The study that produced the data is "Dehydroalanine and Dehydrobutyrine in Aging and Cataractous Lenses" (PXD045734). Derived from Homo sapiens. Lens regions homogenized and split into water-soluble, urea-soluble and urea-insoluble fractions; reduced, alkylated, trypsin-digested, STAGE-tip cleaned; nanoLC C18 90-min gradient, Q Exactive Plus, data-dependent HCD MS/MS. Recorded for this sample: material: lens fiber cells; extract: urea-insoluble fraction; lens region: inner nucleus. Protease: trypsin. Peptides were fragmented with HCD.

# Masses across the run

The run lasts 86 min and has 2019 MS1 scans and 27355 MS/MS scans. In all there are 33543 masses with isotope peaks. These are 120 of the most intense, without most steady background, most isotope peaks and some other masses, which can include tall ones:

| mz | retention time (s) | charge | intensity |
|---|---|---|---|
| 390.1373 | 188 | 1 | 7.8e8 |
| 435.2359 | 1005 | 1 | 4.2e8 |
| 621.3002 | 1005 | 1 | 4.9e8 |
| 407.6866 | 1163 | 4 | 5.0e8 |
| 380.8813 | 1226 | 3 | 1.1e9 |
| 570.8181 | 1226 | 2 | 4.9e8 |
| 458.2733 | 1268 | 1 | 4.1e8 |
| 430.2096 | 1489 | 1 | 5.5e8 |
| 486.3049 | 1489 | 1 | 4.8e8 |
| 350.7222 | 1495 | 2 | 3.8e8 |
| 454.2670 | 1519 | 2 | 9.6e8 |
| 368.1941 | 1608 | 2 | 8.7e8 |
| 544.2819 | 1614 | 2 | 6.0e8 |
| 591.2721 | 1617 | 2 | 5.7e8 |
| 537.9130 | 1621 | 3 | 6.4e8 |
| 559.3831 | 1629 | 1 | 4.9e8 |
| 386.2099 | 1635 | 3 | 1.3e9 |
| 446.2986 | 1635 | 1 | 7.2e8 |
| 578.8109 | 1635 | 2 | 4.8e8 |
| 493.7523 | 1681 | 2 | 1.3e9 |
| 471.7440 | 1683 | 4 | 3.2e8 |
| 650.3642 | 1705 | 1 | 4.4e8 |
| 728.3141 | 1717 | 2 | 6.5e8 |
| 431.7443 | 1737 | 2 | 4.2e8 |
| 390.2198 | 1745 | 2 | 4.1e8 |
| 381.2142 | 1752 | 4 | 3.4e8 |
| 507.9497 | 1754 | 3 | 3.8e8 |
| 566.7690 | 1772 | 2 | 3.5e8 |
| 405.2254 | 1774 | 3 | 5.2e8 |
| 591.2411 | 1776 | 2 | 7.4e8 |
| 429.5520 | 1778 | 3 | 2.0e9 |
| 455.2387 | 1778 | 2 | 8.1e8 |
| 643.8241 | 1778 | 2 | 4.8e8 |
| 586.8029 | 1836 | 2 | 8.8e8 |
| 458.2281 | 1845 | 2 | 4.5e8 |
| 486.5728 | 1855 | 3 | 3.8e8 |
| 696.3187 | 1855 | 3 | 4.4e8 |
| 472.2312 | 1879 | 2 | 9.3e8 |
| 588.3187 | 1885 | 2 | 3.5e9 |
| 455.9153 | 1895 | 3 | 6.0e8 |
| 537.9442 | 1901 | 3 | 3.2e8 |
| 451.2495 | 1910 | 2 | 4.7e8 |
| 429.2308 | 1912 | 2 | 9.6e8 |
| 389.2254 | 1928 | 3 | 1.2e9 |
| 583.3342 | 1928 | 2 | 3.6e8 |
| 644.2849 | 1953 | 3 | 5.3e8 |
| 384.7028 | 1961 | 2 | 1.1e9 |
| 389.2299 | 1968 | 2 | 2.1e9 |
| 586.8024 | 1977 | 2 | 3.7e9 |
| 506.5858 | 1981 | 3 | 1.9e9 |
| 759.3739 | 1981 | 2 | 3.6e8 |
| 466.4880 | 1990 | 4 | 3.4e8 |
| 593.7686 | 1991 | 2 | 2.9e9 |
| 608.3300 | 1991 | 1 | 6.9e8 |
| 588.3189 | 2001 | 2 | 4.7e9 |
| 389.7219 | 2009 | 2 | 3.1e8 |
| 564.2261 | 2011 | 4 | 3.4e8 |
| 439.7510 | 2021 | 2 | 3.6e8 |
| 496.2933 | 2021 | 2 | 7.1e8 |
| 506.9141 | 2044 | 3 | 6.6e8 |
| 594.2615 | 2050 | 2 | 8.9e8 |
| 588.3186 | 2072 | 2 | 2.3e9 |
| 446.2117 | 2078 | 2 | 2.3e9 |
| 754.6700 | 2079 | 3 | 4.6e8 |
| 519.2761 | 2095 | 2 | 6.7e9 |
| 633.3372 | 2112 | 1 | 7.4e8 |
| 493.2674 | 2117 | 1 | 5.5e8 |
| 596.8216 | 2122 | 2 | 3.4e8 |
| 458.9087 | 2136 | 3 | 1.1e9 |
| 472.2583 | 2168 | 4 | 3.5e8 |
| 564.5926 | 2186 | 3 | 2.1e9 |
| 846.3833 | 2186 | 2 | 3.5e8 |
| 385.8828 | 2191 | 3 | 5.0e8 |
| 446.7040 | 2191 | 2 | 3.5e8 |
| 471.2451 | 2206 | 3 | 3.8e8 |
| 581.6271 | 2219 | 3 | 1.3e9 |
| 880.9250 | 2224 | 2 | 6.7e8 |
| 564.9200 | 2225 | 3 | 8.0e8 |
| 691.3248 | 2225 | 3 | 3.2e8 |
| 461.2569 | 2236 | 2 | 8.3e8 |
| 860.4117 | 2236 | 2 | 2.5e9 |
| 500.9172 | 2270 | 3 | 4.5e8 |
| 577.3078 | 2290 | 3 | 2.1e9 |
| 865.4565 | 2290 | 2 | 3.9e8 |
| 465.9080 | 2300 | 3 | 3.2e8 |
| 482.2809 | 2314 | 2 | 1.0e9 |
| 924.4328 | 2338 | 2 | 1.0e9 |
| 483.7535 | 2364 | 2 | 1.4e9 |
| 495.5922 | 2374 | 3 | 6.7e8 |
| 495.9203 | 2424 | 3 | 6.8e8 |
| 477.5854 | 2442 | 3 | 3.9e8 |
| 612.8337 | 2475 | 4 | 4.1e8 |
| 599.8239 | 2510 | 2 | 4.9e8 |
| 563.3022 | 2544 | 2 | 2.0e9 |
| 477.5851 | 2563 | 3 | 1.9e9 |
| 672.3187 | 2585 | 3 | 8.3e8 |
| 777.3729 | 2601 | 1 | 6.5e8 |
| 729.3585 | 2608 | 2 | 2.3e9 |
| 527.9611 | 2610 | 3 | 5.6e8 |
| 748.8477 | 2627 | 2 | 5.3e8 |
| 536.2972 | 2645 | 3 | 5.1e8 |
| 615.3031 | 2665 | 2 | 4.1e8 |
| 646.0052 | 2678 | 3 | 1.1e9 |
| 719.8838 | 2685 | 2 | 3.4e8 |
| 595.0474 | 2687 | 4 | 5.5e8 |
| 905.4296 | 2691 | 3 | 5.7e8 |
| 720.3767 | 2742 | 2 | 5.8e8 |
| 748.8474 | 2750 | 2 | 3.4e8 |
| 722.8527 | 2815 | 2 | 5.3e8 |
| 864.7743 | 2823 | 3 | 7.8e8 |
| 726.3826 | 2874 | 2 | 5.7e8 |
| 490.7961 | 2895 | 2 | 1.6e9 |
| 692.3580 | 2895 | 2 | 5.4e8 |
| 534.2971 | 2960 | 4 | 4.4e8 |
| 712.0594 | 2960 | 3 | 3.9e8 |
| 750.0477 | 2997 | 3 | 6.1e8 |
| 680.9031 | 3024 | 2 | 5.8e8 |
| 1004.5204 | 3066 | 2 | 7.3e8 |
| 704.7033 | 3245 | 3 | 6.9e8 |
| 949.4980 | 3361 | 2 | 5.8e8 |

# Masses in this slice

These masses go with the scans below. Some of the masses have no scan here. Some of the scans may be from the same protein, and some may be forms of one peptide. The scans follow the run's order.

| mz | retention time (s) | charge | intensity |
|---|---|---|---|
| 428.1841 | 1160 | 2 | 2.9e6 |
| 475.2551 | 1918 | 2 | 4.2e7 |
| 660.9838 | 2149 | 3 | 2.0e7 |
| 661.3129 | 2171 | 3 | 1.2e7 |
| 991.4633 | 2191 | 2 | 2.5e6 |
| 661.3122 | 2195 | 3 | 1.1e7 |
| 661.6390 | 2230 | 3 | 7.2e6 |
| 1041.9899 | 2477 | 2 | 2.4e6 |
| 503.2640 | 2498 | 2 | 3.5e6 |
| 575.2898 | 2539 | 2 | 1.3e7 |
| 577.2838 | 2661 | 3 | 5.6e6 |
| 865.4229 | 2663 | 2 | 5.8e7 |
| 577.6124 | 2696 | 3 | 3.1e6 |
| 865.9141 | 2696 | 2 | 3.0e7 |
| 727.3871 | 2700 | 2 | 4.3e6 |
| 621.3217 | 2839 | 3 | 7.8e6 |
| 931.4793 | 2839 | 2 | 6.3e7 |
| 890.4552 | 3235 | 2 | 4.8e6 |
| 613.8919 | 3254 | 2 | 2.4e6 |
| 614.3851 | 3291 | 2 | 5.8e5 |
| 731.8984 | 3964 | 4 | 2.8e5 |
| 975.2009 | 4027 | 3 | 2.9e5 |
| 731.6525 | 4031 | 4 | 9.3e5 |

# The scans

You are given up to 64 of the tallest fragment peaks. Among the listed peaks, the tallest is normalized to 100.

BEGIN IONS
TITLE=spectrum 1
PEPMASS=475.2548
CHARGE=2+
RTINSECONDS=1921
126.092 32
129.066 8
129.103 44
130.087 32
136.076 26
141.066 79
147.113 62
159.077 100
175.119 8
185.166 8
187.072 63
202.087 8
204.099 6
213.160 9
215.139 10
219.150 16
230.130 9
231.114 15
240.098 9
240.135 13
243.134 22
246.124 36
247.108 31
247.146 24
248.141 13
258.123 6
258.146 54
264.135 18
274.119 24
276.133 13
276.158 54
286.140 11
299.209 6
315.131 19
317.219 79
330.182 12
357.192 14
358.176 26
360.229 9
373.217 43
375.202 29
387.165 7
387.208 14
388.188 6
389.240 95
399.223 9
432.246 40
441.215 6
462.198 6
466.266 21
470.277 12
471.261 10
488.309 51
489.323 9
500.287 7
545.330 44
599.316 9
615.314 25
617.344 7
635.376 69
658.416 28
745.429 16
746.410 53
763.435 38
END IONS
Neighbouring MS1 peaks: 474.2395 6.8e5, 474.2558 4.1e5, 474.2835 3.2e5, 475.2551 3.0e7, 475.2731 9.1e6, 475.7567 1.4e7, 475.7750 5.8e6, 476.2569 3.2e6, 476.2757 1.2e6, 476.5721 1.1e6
Top candidate: GEQFVLEK (confidence 99%)
Source protein: Beta-crystallin B3 (CRYBB3, P26998)
Annotated peaks:
147.113: y1
276.158: y2
389.240: y3
488.309: y4
635.376: y5
763.435: y6
187.072: b2
315.131: b3
462.198: b4
129.103: y1-H2O
130.087: y1-NH3
258.146: y2-H2O
745.429: y6-H2O
746.410: y6-NH3
373.217: y6-H2O^2
159.077: a2
185.166: int. VL-CO
213.160: int. VL
215.139: int. LE-CO
219.150: int. FV-CO
243.134: int. LE
247.146: int. FV
248.141: int. QF-CO
276.133: int. QF
360.229: int. FVL
375.202: int. QFV

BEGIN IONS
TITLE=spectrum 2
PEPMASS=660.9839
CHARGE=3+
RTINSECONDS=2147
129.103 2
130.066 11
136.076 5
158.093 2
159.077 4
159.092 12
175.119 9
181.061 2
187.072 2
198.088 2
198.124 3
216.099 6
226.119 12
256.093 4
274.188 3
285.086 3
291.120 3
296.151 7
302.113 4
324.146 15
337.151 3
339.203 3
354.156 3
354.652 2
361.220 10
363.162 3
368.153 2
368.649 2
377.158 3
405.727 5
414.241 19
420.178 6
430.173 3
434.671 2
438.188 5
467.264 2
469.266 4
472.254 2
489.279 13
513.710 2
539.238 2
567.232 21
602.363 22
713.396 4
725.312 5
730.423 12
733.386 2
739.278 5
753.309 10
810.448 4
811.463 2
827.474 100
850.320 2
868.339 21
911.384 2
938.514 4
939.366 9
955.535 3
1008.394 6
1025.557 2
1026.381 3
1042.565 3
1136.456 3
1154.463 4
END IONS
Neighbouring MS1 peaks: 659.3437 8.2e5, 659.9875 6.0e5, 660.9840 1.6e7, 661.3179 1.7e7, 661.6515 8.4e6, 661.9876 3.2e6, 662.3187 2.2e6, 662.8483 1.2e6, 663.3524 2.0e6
Top candidate: HWNEWDASQPQLQSVR (confidence 99%)
Source protein: Beta-crystallin B3 (CRYBB3, P26998)
Annotated peaks:
175.119: y1
274.188: y2
361.220: y3
489.279: y4
602.363: y5
730.423: y6
827.474: y7
414.241: y7^2
955.535: y8
1042.565: y9
324.146: b2
438.188: b3
567.232: b4
753.309: b5
377.158: b5^2
868.339: b6
434.671: b6^2
513.710: b8^2
1154.463: b9
158.093: y1-NH3
472.254: y4-NH3
713.396: y6-NH3
810.448: y7-NH3
405.727: y7-NH3^2
938.514: y8-NH3
469.266: y8-H2O^2
420.178: b3-H2O
368.153: b5-H2O^2
368.649: b5-NH3^2
1008.394: b8-H2O
1136.456: b9-H2O
296.151: a2
539.238: a4
725.312: a5
159.077: int. AS
187.072: int. DA
198.088: int. SQ-H2O
198.124: int. QP-CO
216.099: int. SQ
226.119: int. QP
302.113: int. WD
339.203: int. PQL
430.173: int. WNE
467.264: int. QPQL
159.092: imm. W

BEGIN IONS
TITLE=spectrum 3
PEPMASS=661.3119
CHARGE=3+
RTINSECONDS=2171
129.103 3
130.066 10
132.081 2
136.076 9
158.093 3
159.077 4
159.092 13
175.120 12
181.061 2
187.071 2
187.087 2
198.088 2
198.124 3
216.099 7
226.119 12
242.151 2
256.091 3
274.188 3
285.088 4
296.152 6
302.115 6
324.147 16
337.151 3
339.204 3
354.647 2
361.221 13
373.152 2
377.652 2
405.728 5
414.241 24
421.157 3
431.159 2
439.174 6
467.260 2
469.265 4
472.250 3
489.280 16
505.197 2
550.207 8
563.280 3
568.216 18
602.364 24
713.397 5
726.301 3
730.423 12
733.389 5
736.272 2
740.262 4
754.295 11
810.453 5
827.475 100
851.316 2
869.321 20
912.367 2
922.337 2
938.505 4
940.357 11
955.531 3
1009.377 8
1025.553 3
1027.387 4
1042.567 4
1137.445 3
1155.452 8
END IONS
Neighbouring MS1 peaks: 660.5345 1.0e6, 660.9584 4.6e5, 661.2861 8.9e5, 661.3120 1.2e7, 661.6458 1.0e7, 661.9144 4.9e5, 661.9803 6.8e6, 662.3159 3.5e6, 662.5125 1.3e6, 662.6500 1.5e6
Relative to scan 2, this peptide measures about 0.98 Da heavier. Shared peaks include that scan's y3, y4, y5, y6, y7, y7^2, y8 and y9. Shifted by that mass, divided by the ion's charge: scan 2's b3 to 439.174, b4 to 568.216, b5 to 754.295, b5^2 to 377.652, b6 to 869.321.
Top candidate: HWN[Deamidated]EWDASQPQLQSVR (confidence 99%)
Source protein: Beta-crystallin B3 (CRYBB3, P26998)
Annotated peaks:
175.120: y1
274.188: y2
361.221: y3
489.280: y4
602.364: y5
730.423: y6
827.475: y7
414.241: y7^2
955.531: y8
1042.567: y9
324.147: b2
439.174: b3
568.216: b4
754.295: b5
377.652: b5^2
869.321: b6
940.357: b7
1027.387: b8
1155.452: b9
158.093: y1-NH3
472.250: y4-NH3
713.397: y6-NH3
810.453: y7-NH3
405.728: y7-NH3^2
938.505: y8-NH3
469.265: y8-H2O^2
550.207: b4-H2O
851.316: b6-H2O
1009.377: b8-H2O
505.197: b8-H2O^2
1137.445: b9-H2O
296.152: a2
726.301: a5
912.367: a7
159.077: int. AS
187.071: int. DA
198.088: int. SQ-H2O
198.124: int. QP-CO
216.099: int. SQ
226.119: int. QP
242.151: int. QL
302.115: int. WN[Deamidated]
339.204: int. PQL
373.152: int. WDA
431.159: int. WN[Deamidated]E
467.260: int. QPQL
159.092: imm. W

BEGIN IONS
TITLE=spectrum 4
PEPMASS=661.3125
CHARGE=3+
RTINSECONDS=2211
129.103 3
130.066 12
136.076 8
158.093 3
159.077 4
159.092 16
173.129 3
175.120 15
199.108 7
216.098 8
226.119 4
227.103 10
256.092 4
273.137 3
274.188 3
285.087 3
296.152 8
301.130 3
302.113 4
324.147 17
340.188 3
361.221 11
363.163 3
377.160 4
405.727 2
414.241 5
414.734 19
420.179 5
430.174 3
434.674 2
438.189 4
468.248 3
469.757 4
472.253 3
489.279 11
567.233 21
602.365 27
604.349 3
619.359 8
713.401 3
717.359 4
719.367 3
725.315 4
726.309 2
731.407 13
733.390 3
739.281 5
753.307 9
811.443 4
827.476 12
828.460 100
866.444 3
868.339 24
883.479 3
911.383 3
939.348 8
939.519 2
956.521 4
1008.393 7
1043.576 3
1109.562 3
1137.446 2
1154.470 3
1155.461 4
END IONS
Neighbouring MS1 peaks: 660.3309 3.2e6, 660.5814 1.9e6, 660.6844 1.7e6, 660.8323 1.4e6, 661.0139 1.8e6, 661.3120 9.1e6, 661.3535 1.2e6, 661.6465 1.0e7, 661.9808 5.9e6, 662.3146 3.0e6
Same precursor as scan 3. A modification may sit on another residue here, which would move the fragments between the two sites. The peaks in common include scan 3's b2, y1, y2, y3, y4 and y5.
Top candidate: HWNEWDASQPQ[Deamidated]LQSVR (confidence 95%)
Source protein: Beta-crystallin B3 (CRYBB3, P26998)
Annotated peaks:
175.120: y1
274.188: y2
361.221: y3
489.279: y4
602.365: y5
731.407: y6
828.460: y7
414.734: y7^2
956.521: y8
324.147: b2
438.189: b3
567.233: b4
753.307: b5
377.160: b5^2
868.339: b6
434.674: b6^2
1154.470: b9
158.093: y1-NH3
472.253: y4-NH3
713.401: y6-H2O
405.727: y7-H2O^2
469.757: y8-H2O^2
420.179: b3-H2O
1008.393: b8-H2O
1137.446: b9-NH3
296.152: a2
725.315: a5
159.077: int. AS
199.108: int. PQ[Deamidated]-CO
216.098: int. SQ
226.119: int. QP
227.103: int. PQ[Deamidated]
273.137: int. WN-CO
301.130: int. WN
302.113: int. WD
340.188: int. PQ[Deamidated]L
430.174: int. WNE
468.248: int. QPQ[Deamidated]L
159.092: imm. W

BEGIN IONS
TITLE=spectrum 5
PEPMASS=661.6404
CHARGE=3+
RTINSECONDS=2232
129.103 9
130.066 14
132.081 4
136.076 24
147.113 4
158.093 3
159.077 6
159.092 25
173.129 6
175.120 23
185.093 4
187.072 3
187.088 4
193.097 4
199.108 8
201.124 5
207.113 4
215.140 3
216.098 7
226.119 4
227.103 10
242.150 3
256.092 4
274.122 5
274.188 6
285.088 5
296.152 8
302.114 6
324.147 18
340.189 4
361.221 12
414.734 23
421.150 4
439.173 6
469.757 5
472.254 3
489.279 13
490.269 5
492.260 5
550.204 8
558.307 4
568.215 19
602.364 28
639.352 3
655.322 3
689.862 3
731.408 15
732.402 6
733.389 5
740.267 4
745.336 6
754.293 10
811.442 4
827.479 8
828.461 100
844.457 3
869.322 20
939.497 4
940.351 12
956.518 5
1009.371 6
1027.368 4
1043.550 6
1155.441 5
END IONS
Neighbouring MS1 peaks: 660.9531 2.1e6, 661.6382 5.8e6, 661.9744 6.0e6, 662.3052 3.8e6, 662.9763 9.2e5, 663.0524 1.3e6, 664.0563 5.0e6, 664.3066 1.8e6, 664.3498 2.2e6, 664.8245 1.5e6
Against scan 4, this peptide measures about 0.98 Da heavier. The peaks in common include scan 4's y2, y3, y4, y5, y6, y7, y7^2 and y8. Shifted by that mass: that scan's b3 to 439.173, b4 to 568.215, b5 to 754.293, b6 to 869.322.
Top candidate: HWN[Deamidated]EWDASQPQ[Deamidated]LQSVR (confidence 98%)
Source protein: Beta-crystallin B3 (CRYBB3, P26998)
Annotated peaks:
175.120: y1
274.188: y2
361.221: y3
489.279: y4
602.364: y5
731.408: y6
828.461: y7
414.734: y7^2
956.518: y8
1043.550: y9
324.147: b2
439.173: b3
568.215: b4
754.293: b5
869.322: b6
158.093: y1-NH3
472.254: y4-NH3
939.497: y8-NH3
469.757: y8-H2O^2
550.204: b4-H2O
296.152: a2
159.077: int. AS
187.072: int. DA
199.108: int. PQ[Deamidated]-CO
216.098: int. SQ
226.119: int. QP
227.103: int. PQ[Deamidated]
242.150: int. LQ
302.114: int. WN[Deamidated]
340.189: int. PQ[Deamidated]L
159.092: imm. W

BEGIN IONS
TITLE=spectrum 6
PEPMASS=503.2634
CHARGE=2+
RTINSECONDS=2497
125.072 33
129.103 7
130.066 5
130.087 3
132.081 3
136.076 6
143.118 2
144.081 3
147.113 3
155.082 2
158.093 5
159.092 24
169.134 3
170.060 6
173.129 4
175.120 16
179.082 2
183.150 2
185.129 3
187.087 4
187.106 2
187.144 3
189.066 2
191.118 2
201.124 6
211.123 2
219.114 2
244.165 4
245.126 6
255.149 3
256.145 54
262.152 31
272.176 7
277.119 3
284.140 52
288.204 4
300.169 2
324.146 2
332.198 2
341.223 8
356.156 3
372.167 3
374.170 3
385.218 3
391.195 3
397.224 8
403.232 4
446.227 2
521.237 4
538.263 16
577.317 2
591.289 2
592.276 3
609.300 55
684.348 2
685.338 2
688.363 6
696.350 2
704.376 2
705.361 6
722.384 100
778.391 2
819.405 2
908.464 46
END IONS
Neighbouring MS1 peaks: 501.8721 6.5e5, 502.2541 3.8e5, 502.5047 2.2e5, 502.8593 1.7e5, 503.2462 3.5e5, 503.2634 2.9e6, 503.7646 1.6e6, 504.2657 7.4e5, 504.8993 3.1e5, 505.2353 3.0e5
Top candidate: PWLAFESR (confidence 99%)
Source protein: Beta-crystallin B3 (CRYBB3, P26998)
Annotated peaks:
175.120: y1
262.152: y2
391.195: y3
538.263: y4
609.300: y5
722.384: y6
908.464: y7
284.140: b2
397.224: b3
158.093: y1-NH3
245.126: y2-NH3
374.170: y3-NH3
521.237: y4-NH3
591.289: y5-H2O
592.276: y5-NH3
704.376: y6-H2O
705.361: y6-NH3
446.227: y7-NH3^2
256.145: a2
185.129: int. LA
191.118: int. AF-CO
219.114: int. AF
272.176: int. WL-CO
277.119: int. FE
300.169: int. WL
332.198: int. LAF
159.092: imm. W

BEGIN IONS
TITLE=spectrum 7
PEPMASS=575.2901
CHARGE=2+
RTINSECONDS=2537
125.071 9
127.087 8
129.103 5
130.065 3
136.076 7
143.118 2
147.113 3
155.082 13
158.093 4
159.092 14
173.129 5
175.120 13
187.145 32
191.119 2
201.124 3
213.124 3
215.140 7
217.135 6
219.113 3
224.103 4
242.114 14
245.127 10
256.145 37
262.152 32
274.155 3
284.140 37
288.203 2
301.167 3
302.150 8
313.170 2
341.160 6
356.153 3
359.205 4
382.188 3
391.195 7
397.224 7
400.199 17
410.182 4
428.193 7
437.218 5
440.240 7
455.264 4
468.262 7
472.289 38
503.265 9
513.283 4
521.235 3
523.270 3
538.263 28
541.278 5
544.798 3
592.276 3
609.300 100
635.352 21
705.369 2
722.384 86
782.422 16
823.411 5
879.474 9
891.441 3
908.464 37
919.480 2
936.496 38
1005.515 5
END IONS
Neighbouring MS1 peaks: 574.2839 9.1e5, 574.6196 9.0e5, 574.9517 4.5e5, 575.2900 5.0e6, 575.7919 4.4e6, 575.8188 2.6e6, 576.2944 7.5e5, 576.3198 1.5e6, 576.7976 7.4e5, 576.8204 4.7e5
Compared with scan 6, this peptide measures about 144.05 Da heavier. Shared peaks include scan 6's y1, y2, y3, y4, y5, y6 and y7. Shifted by that mass: scan 6's b2 to 428.193 (b4 here), b3 to 541.278 (b5 here).
Top candidate: SGPWLAFESR (confidence 99%)
Source protein: Beta-crystallin B3 (CRYBB3, P26998)
Annotated peaks:
175.120: y1
262.152: y2
391.195: y3
538.263: y4
609.300: y5
722.384: y6
908.464: y7
1005.515: y8
503.265: y8^2
242.114: b3
428.193: b4
541.278: b5
158.093: y1-NH3
245.127: y2-NH3
521.235: y4-NH3
592.276: y5-NH3
891.441: y7-NH3
224.103: b3-H2O
410.182: b4-H2O
523.270: b5-H2O
400.199: a4
513.283: a5
127.087: int. GP-CO
155.082: int. GP
191.119: int. AF-CO
219.113: int. AF
256.145: int. PW-CO
284.140: int. PW
341.160: int. GPW
397.224: int. PWL
468.262: int. PWLA
159.092: imm. W

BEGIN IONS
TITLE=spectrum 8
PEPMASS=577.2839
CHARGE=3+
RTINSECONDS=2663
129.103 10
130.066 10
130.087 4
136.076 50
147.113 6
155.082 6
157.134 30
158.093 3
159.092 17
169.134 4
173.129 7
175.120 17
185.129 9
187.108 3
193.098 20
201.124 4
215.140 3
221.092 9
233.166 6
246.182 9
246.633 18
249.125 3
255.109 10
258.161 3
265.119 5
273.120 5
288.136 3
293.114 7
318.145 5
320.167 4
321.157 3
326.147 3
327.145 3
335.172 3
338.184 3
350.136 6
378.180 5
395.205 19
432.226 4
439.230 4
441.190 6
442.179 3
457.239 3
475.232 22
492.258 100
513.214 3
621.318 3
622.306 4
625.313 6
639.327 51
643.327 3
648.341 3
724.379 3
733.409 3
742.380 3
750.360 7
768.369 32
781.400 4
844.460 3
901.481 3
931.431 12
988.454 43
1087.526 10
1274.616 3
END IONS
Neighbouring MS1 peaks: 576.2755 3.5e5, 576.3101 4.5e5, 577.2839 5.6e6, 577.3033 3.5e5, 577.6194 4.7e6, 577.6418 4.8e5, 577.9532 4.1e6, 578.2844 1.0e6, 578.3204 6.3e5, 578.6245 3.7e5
Top candidate: AINGTWVGYEFPGYR (confidence 99%)
Source protein: Beta-crystallin B3 (CRYBB3, P26998)
Annotated peaks:
175.120: y1
338.184: y2
395.205: y3
492.258: y4
246.633: y4^2
639.327: y5
320.167: y5^2
768.369: y6
931.431: y7
988.454: y8
1087.526: y9
185.129: b2
457.239: b5
643.327: b6
158.093: y1-NH3
321.157: y2-NH3
378.180: y3-NH3
475.232: y4-NH3
622.306: y5-NH3
750.360: y6-H2O
439.230: b5-H2O
625.313: b6-H2O
724.379: b7-H2O
781.400: b8-H2O
157.134: a2
155.082: int. PG
193.098: int. GY-CO
221.092: int. GY
255.109: int. NGT-H2O
265.119: int. YE-CO
273.120: int. NGT
288.136: int. TW
293.114: int. YE
318.145: int. PGY
350.136: int. GYE
136.076: imm. Y
159.092: imm. W

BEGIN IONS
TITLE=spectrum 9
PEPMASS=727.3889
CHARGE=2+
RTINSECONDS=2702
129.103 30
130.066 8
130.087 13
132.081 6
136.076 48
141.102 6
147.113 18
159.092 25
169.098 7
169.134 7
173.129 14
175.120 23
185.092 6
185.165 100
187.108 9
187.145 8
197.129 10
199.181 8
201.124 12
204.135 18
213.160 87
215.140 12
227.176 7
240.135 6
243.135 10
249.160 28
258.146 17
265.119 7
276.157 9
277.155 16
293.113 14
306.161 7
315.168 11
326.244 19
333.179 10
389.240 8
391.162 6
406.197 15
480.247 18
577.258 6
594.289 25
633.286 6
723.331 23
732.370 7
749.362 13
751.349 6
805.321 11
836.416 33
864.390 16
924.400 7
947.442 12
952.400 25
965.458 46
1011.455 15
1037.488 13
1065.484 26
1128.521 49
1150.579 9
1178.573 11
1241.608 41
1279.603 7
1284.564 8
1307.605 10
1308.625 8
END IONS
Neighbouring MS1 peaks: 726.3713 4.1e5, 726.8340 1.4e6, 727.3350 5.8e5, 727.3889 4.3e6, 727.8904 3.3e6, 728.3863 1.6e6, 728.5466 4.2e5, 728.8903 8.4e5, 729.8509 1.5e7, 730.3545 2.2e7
Top candidate: VILYELENFQ[Deamidated]GK (confidence 90%)
Source protein: Beta-crystallin B3 (CRYBB3, P26998)
Annotated peaks:
147.113: y1
204.135: y2
333.179: y3
480.247: y4
594.289: y5
723.331: y6
836.416: y7
965.458: y8
1128.521: y9
1241.608: y10
213.160: b2
326.244: b3
129.103: y1-H2O
130.087: y1-NH3
187.108: y2-NH3
315.168: y3-H2O
577.258: y5-NH3
947.442: y8-H2O
185.165: a2
199.181: int. IL-CO
215.140: int. EL-CO
227.176: int. IL
243.135: int. EL
249.160: int. LY-CO
265.119: int. YE-CO
277.155: int. LY
293.113: int. YE
391.162: int. ENF
406.197: int. LYE
136.076: imm. Y

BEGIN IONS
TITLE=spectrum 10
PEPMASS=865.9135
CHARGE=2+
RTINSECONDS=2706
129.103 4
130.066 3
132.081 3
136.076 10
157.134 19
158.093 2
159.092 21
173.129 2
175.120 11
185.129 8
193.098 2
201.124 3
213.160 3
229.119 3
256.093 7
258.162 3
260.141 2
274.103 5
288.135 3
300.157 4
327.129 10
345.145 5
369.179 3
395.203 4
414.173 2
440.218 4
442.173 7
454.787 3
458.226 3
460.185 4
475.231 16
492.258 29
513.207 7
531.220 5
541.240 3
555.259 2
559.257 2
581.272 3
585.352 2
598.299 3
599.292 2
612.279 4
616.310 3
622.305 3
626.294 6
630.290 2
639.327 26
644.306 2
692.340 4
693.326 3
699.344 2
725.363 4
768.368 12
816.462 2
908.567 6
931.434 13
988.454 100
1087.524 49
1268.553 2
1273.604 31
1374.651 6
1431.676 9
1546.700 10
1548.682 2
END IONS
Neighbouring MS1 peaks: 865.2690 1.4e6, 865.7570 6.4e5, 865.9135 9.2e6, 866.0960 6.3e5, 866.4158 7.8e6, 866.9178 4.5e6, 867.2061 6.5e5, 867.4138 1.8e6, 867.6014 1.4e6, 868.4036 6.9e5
Relative to scan 8, the neutral mass is about 0.98 Da heavier. The peaks in common include that scan's y1, y3, y4, y5, y6, y7, y8 and y9. Moved by the same mass: scan 8's b5 to 458.226, b6 to 644.306.
Top candidate: AIN[Deamidated]GTWVGYEFPGYR (confidence 99%)
Source protein: Beta-crystallin B3 (CRYBB3, P26998)
Annotated peaks:
175.120: y1
395.203: y3
492.258: y4
639.327: y5
768.368: y6
931.434: y7
988.454: y8
1087.524: y9
1273.604: y10
1374.651: y11
1431.676: y12
1546.700: y13
185.129: b2
300.157: b3
458.226: b5
644.306: b6
158.093: y1-NH3
475.231: y4-NH3
622.305: y5-NH3
440.218: b5-H2O
626.294: b6-H2O
725.363: b7-H2O
157.134: a2
616.310: a6
201.124: int. IN[Deamidated]-CO
229.119: int. IN[Deamidated]
256.093: int. N[Deamidated]GT-H2O
260.141: int. TW-CO
274.103: int. N[Deamidated]GT
288.135: int. TW
460.185: int. N[Deamidated]GTW
136.076: imm. Y
159.092: imm. W

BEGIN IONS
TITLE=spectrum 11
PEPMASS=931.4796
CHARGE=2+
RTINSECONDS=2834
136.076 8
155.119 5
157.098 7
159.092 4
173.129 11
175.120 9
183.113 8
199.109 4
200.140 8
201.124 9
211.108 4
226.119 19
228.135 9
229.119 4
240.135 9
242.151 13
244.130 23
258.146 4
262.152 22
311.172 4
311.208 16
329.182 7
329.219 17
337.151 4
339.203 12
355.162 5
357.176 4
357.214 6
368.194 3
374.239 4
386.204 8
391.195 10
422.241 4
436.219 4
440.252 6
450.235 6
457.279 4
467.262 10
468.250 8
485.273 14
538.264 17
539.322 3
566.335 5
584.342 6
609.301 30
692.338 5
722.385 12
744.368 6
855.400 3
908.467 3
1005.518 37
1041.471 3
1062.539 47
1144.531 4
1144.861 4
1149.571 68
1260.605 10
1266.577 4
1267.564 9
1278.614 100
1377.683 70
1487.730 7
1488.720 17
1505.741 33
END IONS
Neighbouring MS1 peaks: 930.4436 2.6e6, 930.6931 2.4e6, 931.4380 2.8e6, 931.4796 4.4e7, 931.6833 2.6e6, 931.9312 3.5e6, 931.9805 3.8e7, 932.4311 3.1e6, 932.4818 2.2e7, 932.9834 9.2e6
Compared with scan 7, the neutral mass is about 712.38 Da heavier. Shared peaks include that scan's y1, y2, y3, y4, y5, y6, y7 and y8.
Top candidate: VGSIQVESGPWLAFESR (confidence 99%)
Source protein: Beta-crystallin B3 (CRYBB3, P26998)
Annotated peaks:
175.120: y1
262.152: y2
391.195: y3
538.264: y4
609.301: y5
722.385: y6
908.467: y7
1005.518: y8
1062.539: y9
1149.571: y10
1278.614: y11
1377.683: y12
1505.741: y13
157.098: b2
244.130: b3
357.214: b4
485.273: b5
584.342: b6
1260.605: y11-H2O
1487.730: y13-H2O
1488.720: y13-NH3
744.368: y13-H2O^2
226.119: b3-H2O
339.203: b4-H2O
467.262: b5-H2O
468.250: b5-NH3
566.335: b6-H2O
329.219: a4
457.279: a5
173.129: int. SI-CO
183.113: int. SI-H2O
200.140: int. QV-CO
201.124: int. SI
211.108: int. VE-H2O
228.135: int. QV
229.119: int. VE
240.135: int. GSI-H2O
242.151: int. IQ
258.146: int. GSI
311.172: int. SIQ-H2O
329.182: int. SIQ
357.176: int. QVE
386.204: int. GSIQ
159.092: imm. W

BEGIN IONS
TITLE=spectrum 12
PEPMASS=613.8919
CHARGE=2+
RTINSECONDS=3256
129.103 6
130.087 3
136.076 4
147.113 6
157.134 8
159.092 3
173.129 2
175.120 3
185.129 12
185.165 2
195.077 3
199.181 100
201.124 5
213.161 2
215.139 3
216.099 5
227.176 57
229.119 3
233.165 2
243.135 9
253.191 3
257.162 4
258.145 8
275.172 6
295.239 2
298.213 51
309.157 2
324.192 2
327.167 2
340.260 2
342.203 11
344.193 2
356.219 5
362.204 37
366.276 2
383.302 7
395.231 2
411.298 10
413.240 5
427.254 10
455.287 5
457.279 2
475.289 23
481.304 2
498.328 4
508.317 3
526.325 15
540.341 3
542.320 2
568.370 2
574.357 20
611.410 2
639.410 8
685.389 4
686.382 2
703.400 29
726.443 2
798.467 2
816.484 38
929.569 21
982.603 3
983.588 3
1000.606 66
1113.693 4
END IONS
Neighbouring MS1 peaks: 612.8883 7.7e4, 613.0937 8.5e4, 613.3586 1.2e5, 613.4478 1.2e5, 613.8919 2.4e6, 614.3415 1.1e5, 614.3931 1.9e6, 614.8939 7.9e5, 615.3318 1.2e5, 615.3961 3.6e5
Top candidate: LIALLEVLSQK (confidence 99%)
Source protein: Filamin-A (FLNA, P21333) (or a close relative)
Annotated peaks:
147.113: y1
275.172: y2
362.204: y3
475.289: y4
574.357: y5
703.400: y6
816.484: y7
929.569: y8
1000.606: y9
1113.693: y10
227.176: b2
298.213: b3
411.298: b4
129.103: y1-H2O
130.087: y1-NH3
257.162: y2-H2O
258.145: y2-NH3
344.193: y3-H2O
457.279: y4-H2O
685.389: y6-H2O
798.467: y7-H2O
982.603: y9-H2O
983.588: y9-NH3
199.181: a2
383.302: a4
157.134: int. IA-CO
173.129: int. LS-CO
185.129: int. IA
185.165: int. VL-CO
201.124: int. LS
213.161: int. VL
215.139: int. LE-CO
216.099: int. SQ
229.119: int. EV
243.135: int. LE
324.192: int. LEV-H2O
342.203: int. LEV
356.219: int. LLE
427.254: int. ALLE
455.287: int. LLEV

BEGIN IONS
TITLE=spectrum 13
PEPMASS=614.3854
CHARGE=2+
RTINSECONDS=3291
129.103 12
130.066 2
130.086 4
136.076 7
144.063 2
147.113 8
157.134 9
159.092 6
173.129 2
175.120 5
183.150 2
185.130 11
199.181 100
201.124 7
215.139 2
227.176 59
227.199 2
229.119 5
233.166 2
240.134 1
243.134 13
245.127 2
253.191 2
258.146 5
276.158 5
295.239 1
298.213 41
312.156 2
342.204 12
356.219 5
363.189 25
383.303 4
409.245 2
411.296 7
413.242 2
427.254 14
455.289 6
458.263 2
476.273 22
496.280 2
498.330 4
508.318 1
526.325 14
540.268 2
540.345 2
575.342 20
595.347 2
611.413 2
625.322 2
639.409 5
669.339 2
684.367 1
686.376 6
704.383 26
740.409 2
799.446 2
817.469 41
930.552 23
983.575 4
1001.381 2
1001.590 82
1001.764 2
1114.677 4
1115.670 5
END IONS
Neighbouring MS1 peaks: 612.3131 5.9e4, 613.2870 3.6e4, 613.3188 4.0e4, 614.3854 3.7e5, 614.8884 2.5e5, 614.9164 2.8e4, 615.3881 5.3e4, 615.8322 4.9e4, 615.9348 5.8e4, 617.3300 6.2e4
Against scan 12, this peptide measures about 0.99 Da heavier. Shared peaks include scan 12's b2, b3, b4 and y1. Moved by the same mass: that scan's y2 to 276.158, y3 to 363.189, y4 to 476.273, y5 to 575.342, y6 to 704.383.
Top candidate: LIALLEVLSQ[Deamidated]K (confidence 99%)
Source protein: Filamin-A (FLNA, P21333) (or a close relative)
Annotated peaks:
147.113: y1
276.158: y2
363.189: y3
476.273: y4
575.342: y5
704.383: y6
817.469: y7
930.552: y8
1001.590: y9
1114.677: y10
227.176: b2
298.213: b3
411.296: b4
129.103: y1-H2O
130.086: y1-NH3
258.146: y2-H2O
458.263: y4-H2O
686.376: y6-H2O
983.575: y9-H2O
199.181: a2
383.303: a4
157.134: int. IA-CO
173.129: int. LS-CO
185.130: int. IA
201.124: int. LS
215.139: int. LE-CO
229.119: int. EV
243.134: int. LE
342.204: int. LEV
356.219: int. LLE
427.254: int. ALLE
455.289: int. LLEV

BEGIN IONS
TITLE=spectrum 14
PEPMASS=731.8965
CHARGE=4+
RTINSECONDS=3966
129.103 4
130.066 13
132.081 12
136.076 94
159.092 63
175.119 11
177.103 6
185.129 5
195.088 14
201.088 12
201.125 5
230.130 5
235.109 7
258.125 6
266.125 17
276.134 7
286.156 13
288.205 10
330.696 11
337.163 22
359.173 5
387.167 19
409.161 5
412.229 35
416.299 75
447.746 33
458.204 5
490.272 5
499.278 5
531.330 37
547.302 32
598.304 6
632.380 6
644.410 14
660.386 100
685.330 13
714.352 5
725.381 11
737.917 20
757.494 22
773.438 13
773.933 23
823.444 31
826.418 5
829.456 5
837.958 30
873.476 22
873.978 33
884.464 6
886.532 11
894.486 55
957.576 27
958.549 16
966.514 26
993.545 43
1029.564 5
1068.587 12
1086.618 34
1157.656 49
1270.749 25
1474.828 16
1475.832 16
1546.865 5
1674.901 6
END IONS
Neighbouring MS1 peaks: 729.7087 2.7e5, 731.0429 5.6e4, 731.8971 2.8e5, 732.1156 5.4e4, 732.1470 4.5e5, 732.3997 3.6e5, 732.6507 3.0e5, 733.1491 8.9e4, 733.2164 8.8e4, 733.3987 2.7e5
Top candidate: GHAAPILYAVWAEAGFLAEAELLN[Deamidated]LRK (confidence 99%)
Source protein: Transketolase (TKT, P29401)
Annotated peaks:
416.299: y3
531.330: y4
644.410: y5
757.494: y6
886.532: y7
957.576: y8
1086.618: y9
1157.656: y10
1270.749: y11
1474.828: y13
737.917: y13^2
773.438: y14^2
1674.901: y15
837.958: y15^2
873.476: y16^2
966.514: y17^2
195.088: b2
266.125: b3
337.163: b4
547.302: b6
660.386: b7
330.696: b7^2
823.444: b8
412.229: b8^2
894.486: b9
447.746: b9^2
993.545: b10
884.464: b17^2
129.103: y1-H2O
185.129: int. LA
201.088: int. AE
230.130: int. WA-CO
235.109: int. YA
258.125: int. WA
276.134: int. AGF
286.156: int. VW
387.167: int. WAE
458.204: int. WAEA
136.076: imm. Y
159.092: imm. W
773.933: y14^2+i
873.978: y16^2+i
1475.832: y13+i

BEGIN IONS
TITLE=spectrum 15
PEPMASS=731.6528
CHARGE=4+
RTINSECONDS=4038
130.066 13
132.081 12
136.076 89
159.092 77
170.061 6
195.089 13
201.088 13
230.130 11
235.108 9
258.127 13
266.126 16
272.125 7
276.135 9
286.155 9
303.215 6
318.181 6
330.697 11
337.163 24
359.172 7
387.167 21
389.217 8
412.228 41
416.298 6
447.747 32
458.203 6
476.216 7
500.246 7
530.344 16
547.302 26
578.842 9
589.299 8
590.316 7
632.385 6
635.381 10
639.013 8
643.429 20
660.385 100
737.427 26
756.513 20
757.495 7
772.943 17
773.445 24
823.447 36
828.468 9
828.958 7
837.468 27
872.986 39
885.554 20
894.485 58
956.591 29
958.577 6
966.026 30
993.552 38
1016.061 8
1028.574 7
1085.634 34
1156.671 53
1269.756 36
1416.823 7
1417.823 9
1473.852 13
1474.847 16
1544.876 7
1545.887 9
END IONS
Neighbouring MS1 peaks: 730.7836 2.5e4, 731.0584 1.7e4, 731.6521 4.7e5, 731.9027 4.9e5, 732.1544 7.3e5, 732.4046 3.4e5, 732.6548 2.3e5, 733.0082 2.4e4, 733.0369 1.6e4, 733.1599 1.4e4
Compared with scan 14, the neutral mass is about 0.97 Da lighter. Shared peaks include that scan's b7, b7^2, b8, b8^2, b9, b9^2, b10 and y3. Moved by the same mass: that scan's y4 to 530.344, y5 to 643.429, y6 to 756.513, y7 to 885.554, y8 to 956.591.
Top candidate: GHAAPILYAVWAEAGFLAEAELLNLRK (confidence 99%)
Source protein: Transketolase (TKT, P29401)
Annotated peaks:
303.215: y2
416.298: y3
530.344: y4
643.429: y5
756.513: y6
885.554: y7
956.591: y8
1085.634: y9
1156.671: y10
578.842: y10^2
1269.756: y11
635.381: y11^2
1416.823: y12
1473.852: y13
737.427: y13^2
1544.876: y14
772.943: y14^2
837.468: y15^2
872.986: y16^2
966.026: y17^2
195.089: b2
266.126: b3
337.163: b4
547.302: b6
660.385: b7
330.697: b7^2
823.447: b8
412.228: b8^2
894.485: b9
447.747: b9^2
993.552: b10
590.316: b11^2
828.468: y15-H2O^2
828.958: y15-NH3^2
632.385: a7
201.088: int. AE
235.108: int. YA
272.125: int. AEA
276.135: int. AGF
286.155: int. VW
318.181: int. GFL
387.167: int. WAE
389.217: int. AGFL
458.203: int. WAEA
136.076: imm. Y
159.092: imm. W
773.445: y14^2+i
1417.823: y12+i
1474.847: y13+i
1545.887: y14+i

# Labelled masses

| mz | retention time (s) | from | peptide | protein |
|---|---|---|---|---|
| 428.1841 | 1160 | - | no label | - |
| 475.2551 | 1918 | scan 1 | GEQFVLEK | CRYBB3 |
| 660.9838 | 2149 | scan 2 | HWNEWDASQPQLQSVR | CRYBB3 |
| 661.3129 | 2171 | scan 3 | HWN[Deamidated]EWDASQPQLQSVR | CRYBB3 |
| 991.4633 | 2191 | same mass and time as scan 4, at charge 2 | HWNEWDASQPQ[Deamidated]LQSVR | CRYBB3 |
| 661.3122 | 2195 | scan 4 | HWNEWDASQPQ[Deamidated]LQSVR | CRYBB3 |
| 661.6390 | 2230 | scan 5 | HWN[Deamidated]EWDASQPQ[Deamidated]LQSVR | CRYBB3 |
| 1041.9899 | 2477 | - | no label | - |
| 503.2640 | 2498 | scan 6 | PWLAFESR | CRYBB3 |
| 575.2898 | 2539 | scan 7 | SGPWLAFESR | CRYBB3 |
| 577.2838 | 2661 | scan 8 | AINGTWVGYEFPGYR | CRYBB3 |
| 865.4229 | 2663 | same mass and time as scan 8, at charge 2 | AINGTWVGYEFPGYR | CRYBB3 |
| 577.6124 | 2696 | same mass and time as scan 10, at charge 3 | AIN[Deamidated]GTWVGYEFPGYR | CRYBB3 |
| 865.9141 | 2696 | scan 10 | AIN[Deamidated]GTWVGYEFPGYR | CRYBB3 |
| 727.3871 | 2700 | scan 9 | VILYELENFQ[Deamidated]GK | CRYBB3 |
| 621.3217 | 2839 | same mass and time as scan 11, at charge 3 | VGSIQVESGPWLAFESR | CRYBB3 |
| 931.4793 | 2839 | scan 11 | VGSIQVESGPWLAFESR | CRYBB3 |
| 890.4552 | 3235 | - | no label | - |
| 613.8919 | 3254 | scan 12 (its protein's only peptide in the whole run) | LIALLEVLSQK | FLNA (or a close relative) (rests on one peptide) |
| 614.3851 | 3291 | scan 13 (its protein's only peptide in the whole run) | LIALLEVLSQ[Deamidated]K | FLNA (or a close relative) (rests on one peptide) |
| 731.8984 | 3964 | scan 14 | GHAAPILYAVWAEAGFLAEAELLN[Deamidated]LRK | TKT |
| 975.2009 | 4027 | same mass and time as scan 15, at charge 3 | GHAAPILYAVWAEAGFLAEAELLNLRK | TKT |
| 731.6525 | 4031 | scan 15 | GHAAPILYAVWAEAGFLAEAELLNLRK | TKT |

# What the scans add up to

- Scans 1, 2, 3, 4, 5, 6, 7, 8, 9, 10 and 11: 7 peptides of Beta-crystallin B3 (CRYBB3, P26998). These scans cover residues 26-37, 56-72, 76-83, 153-167 and 180-195 of its 211 residues.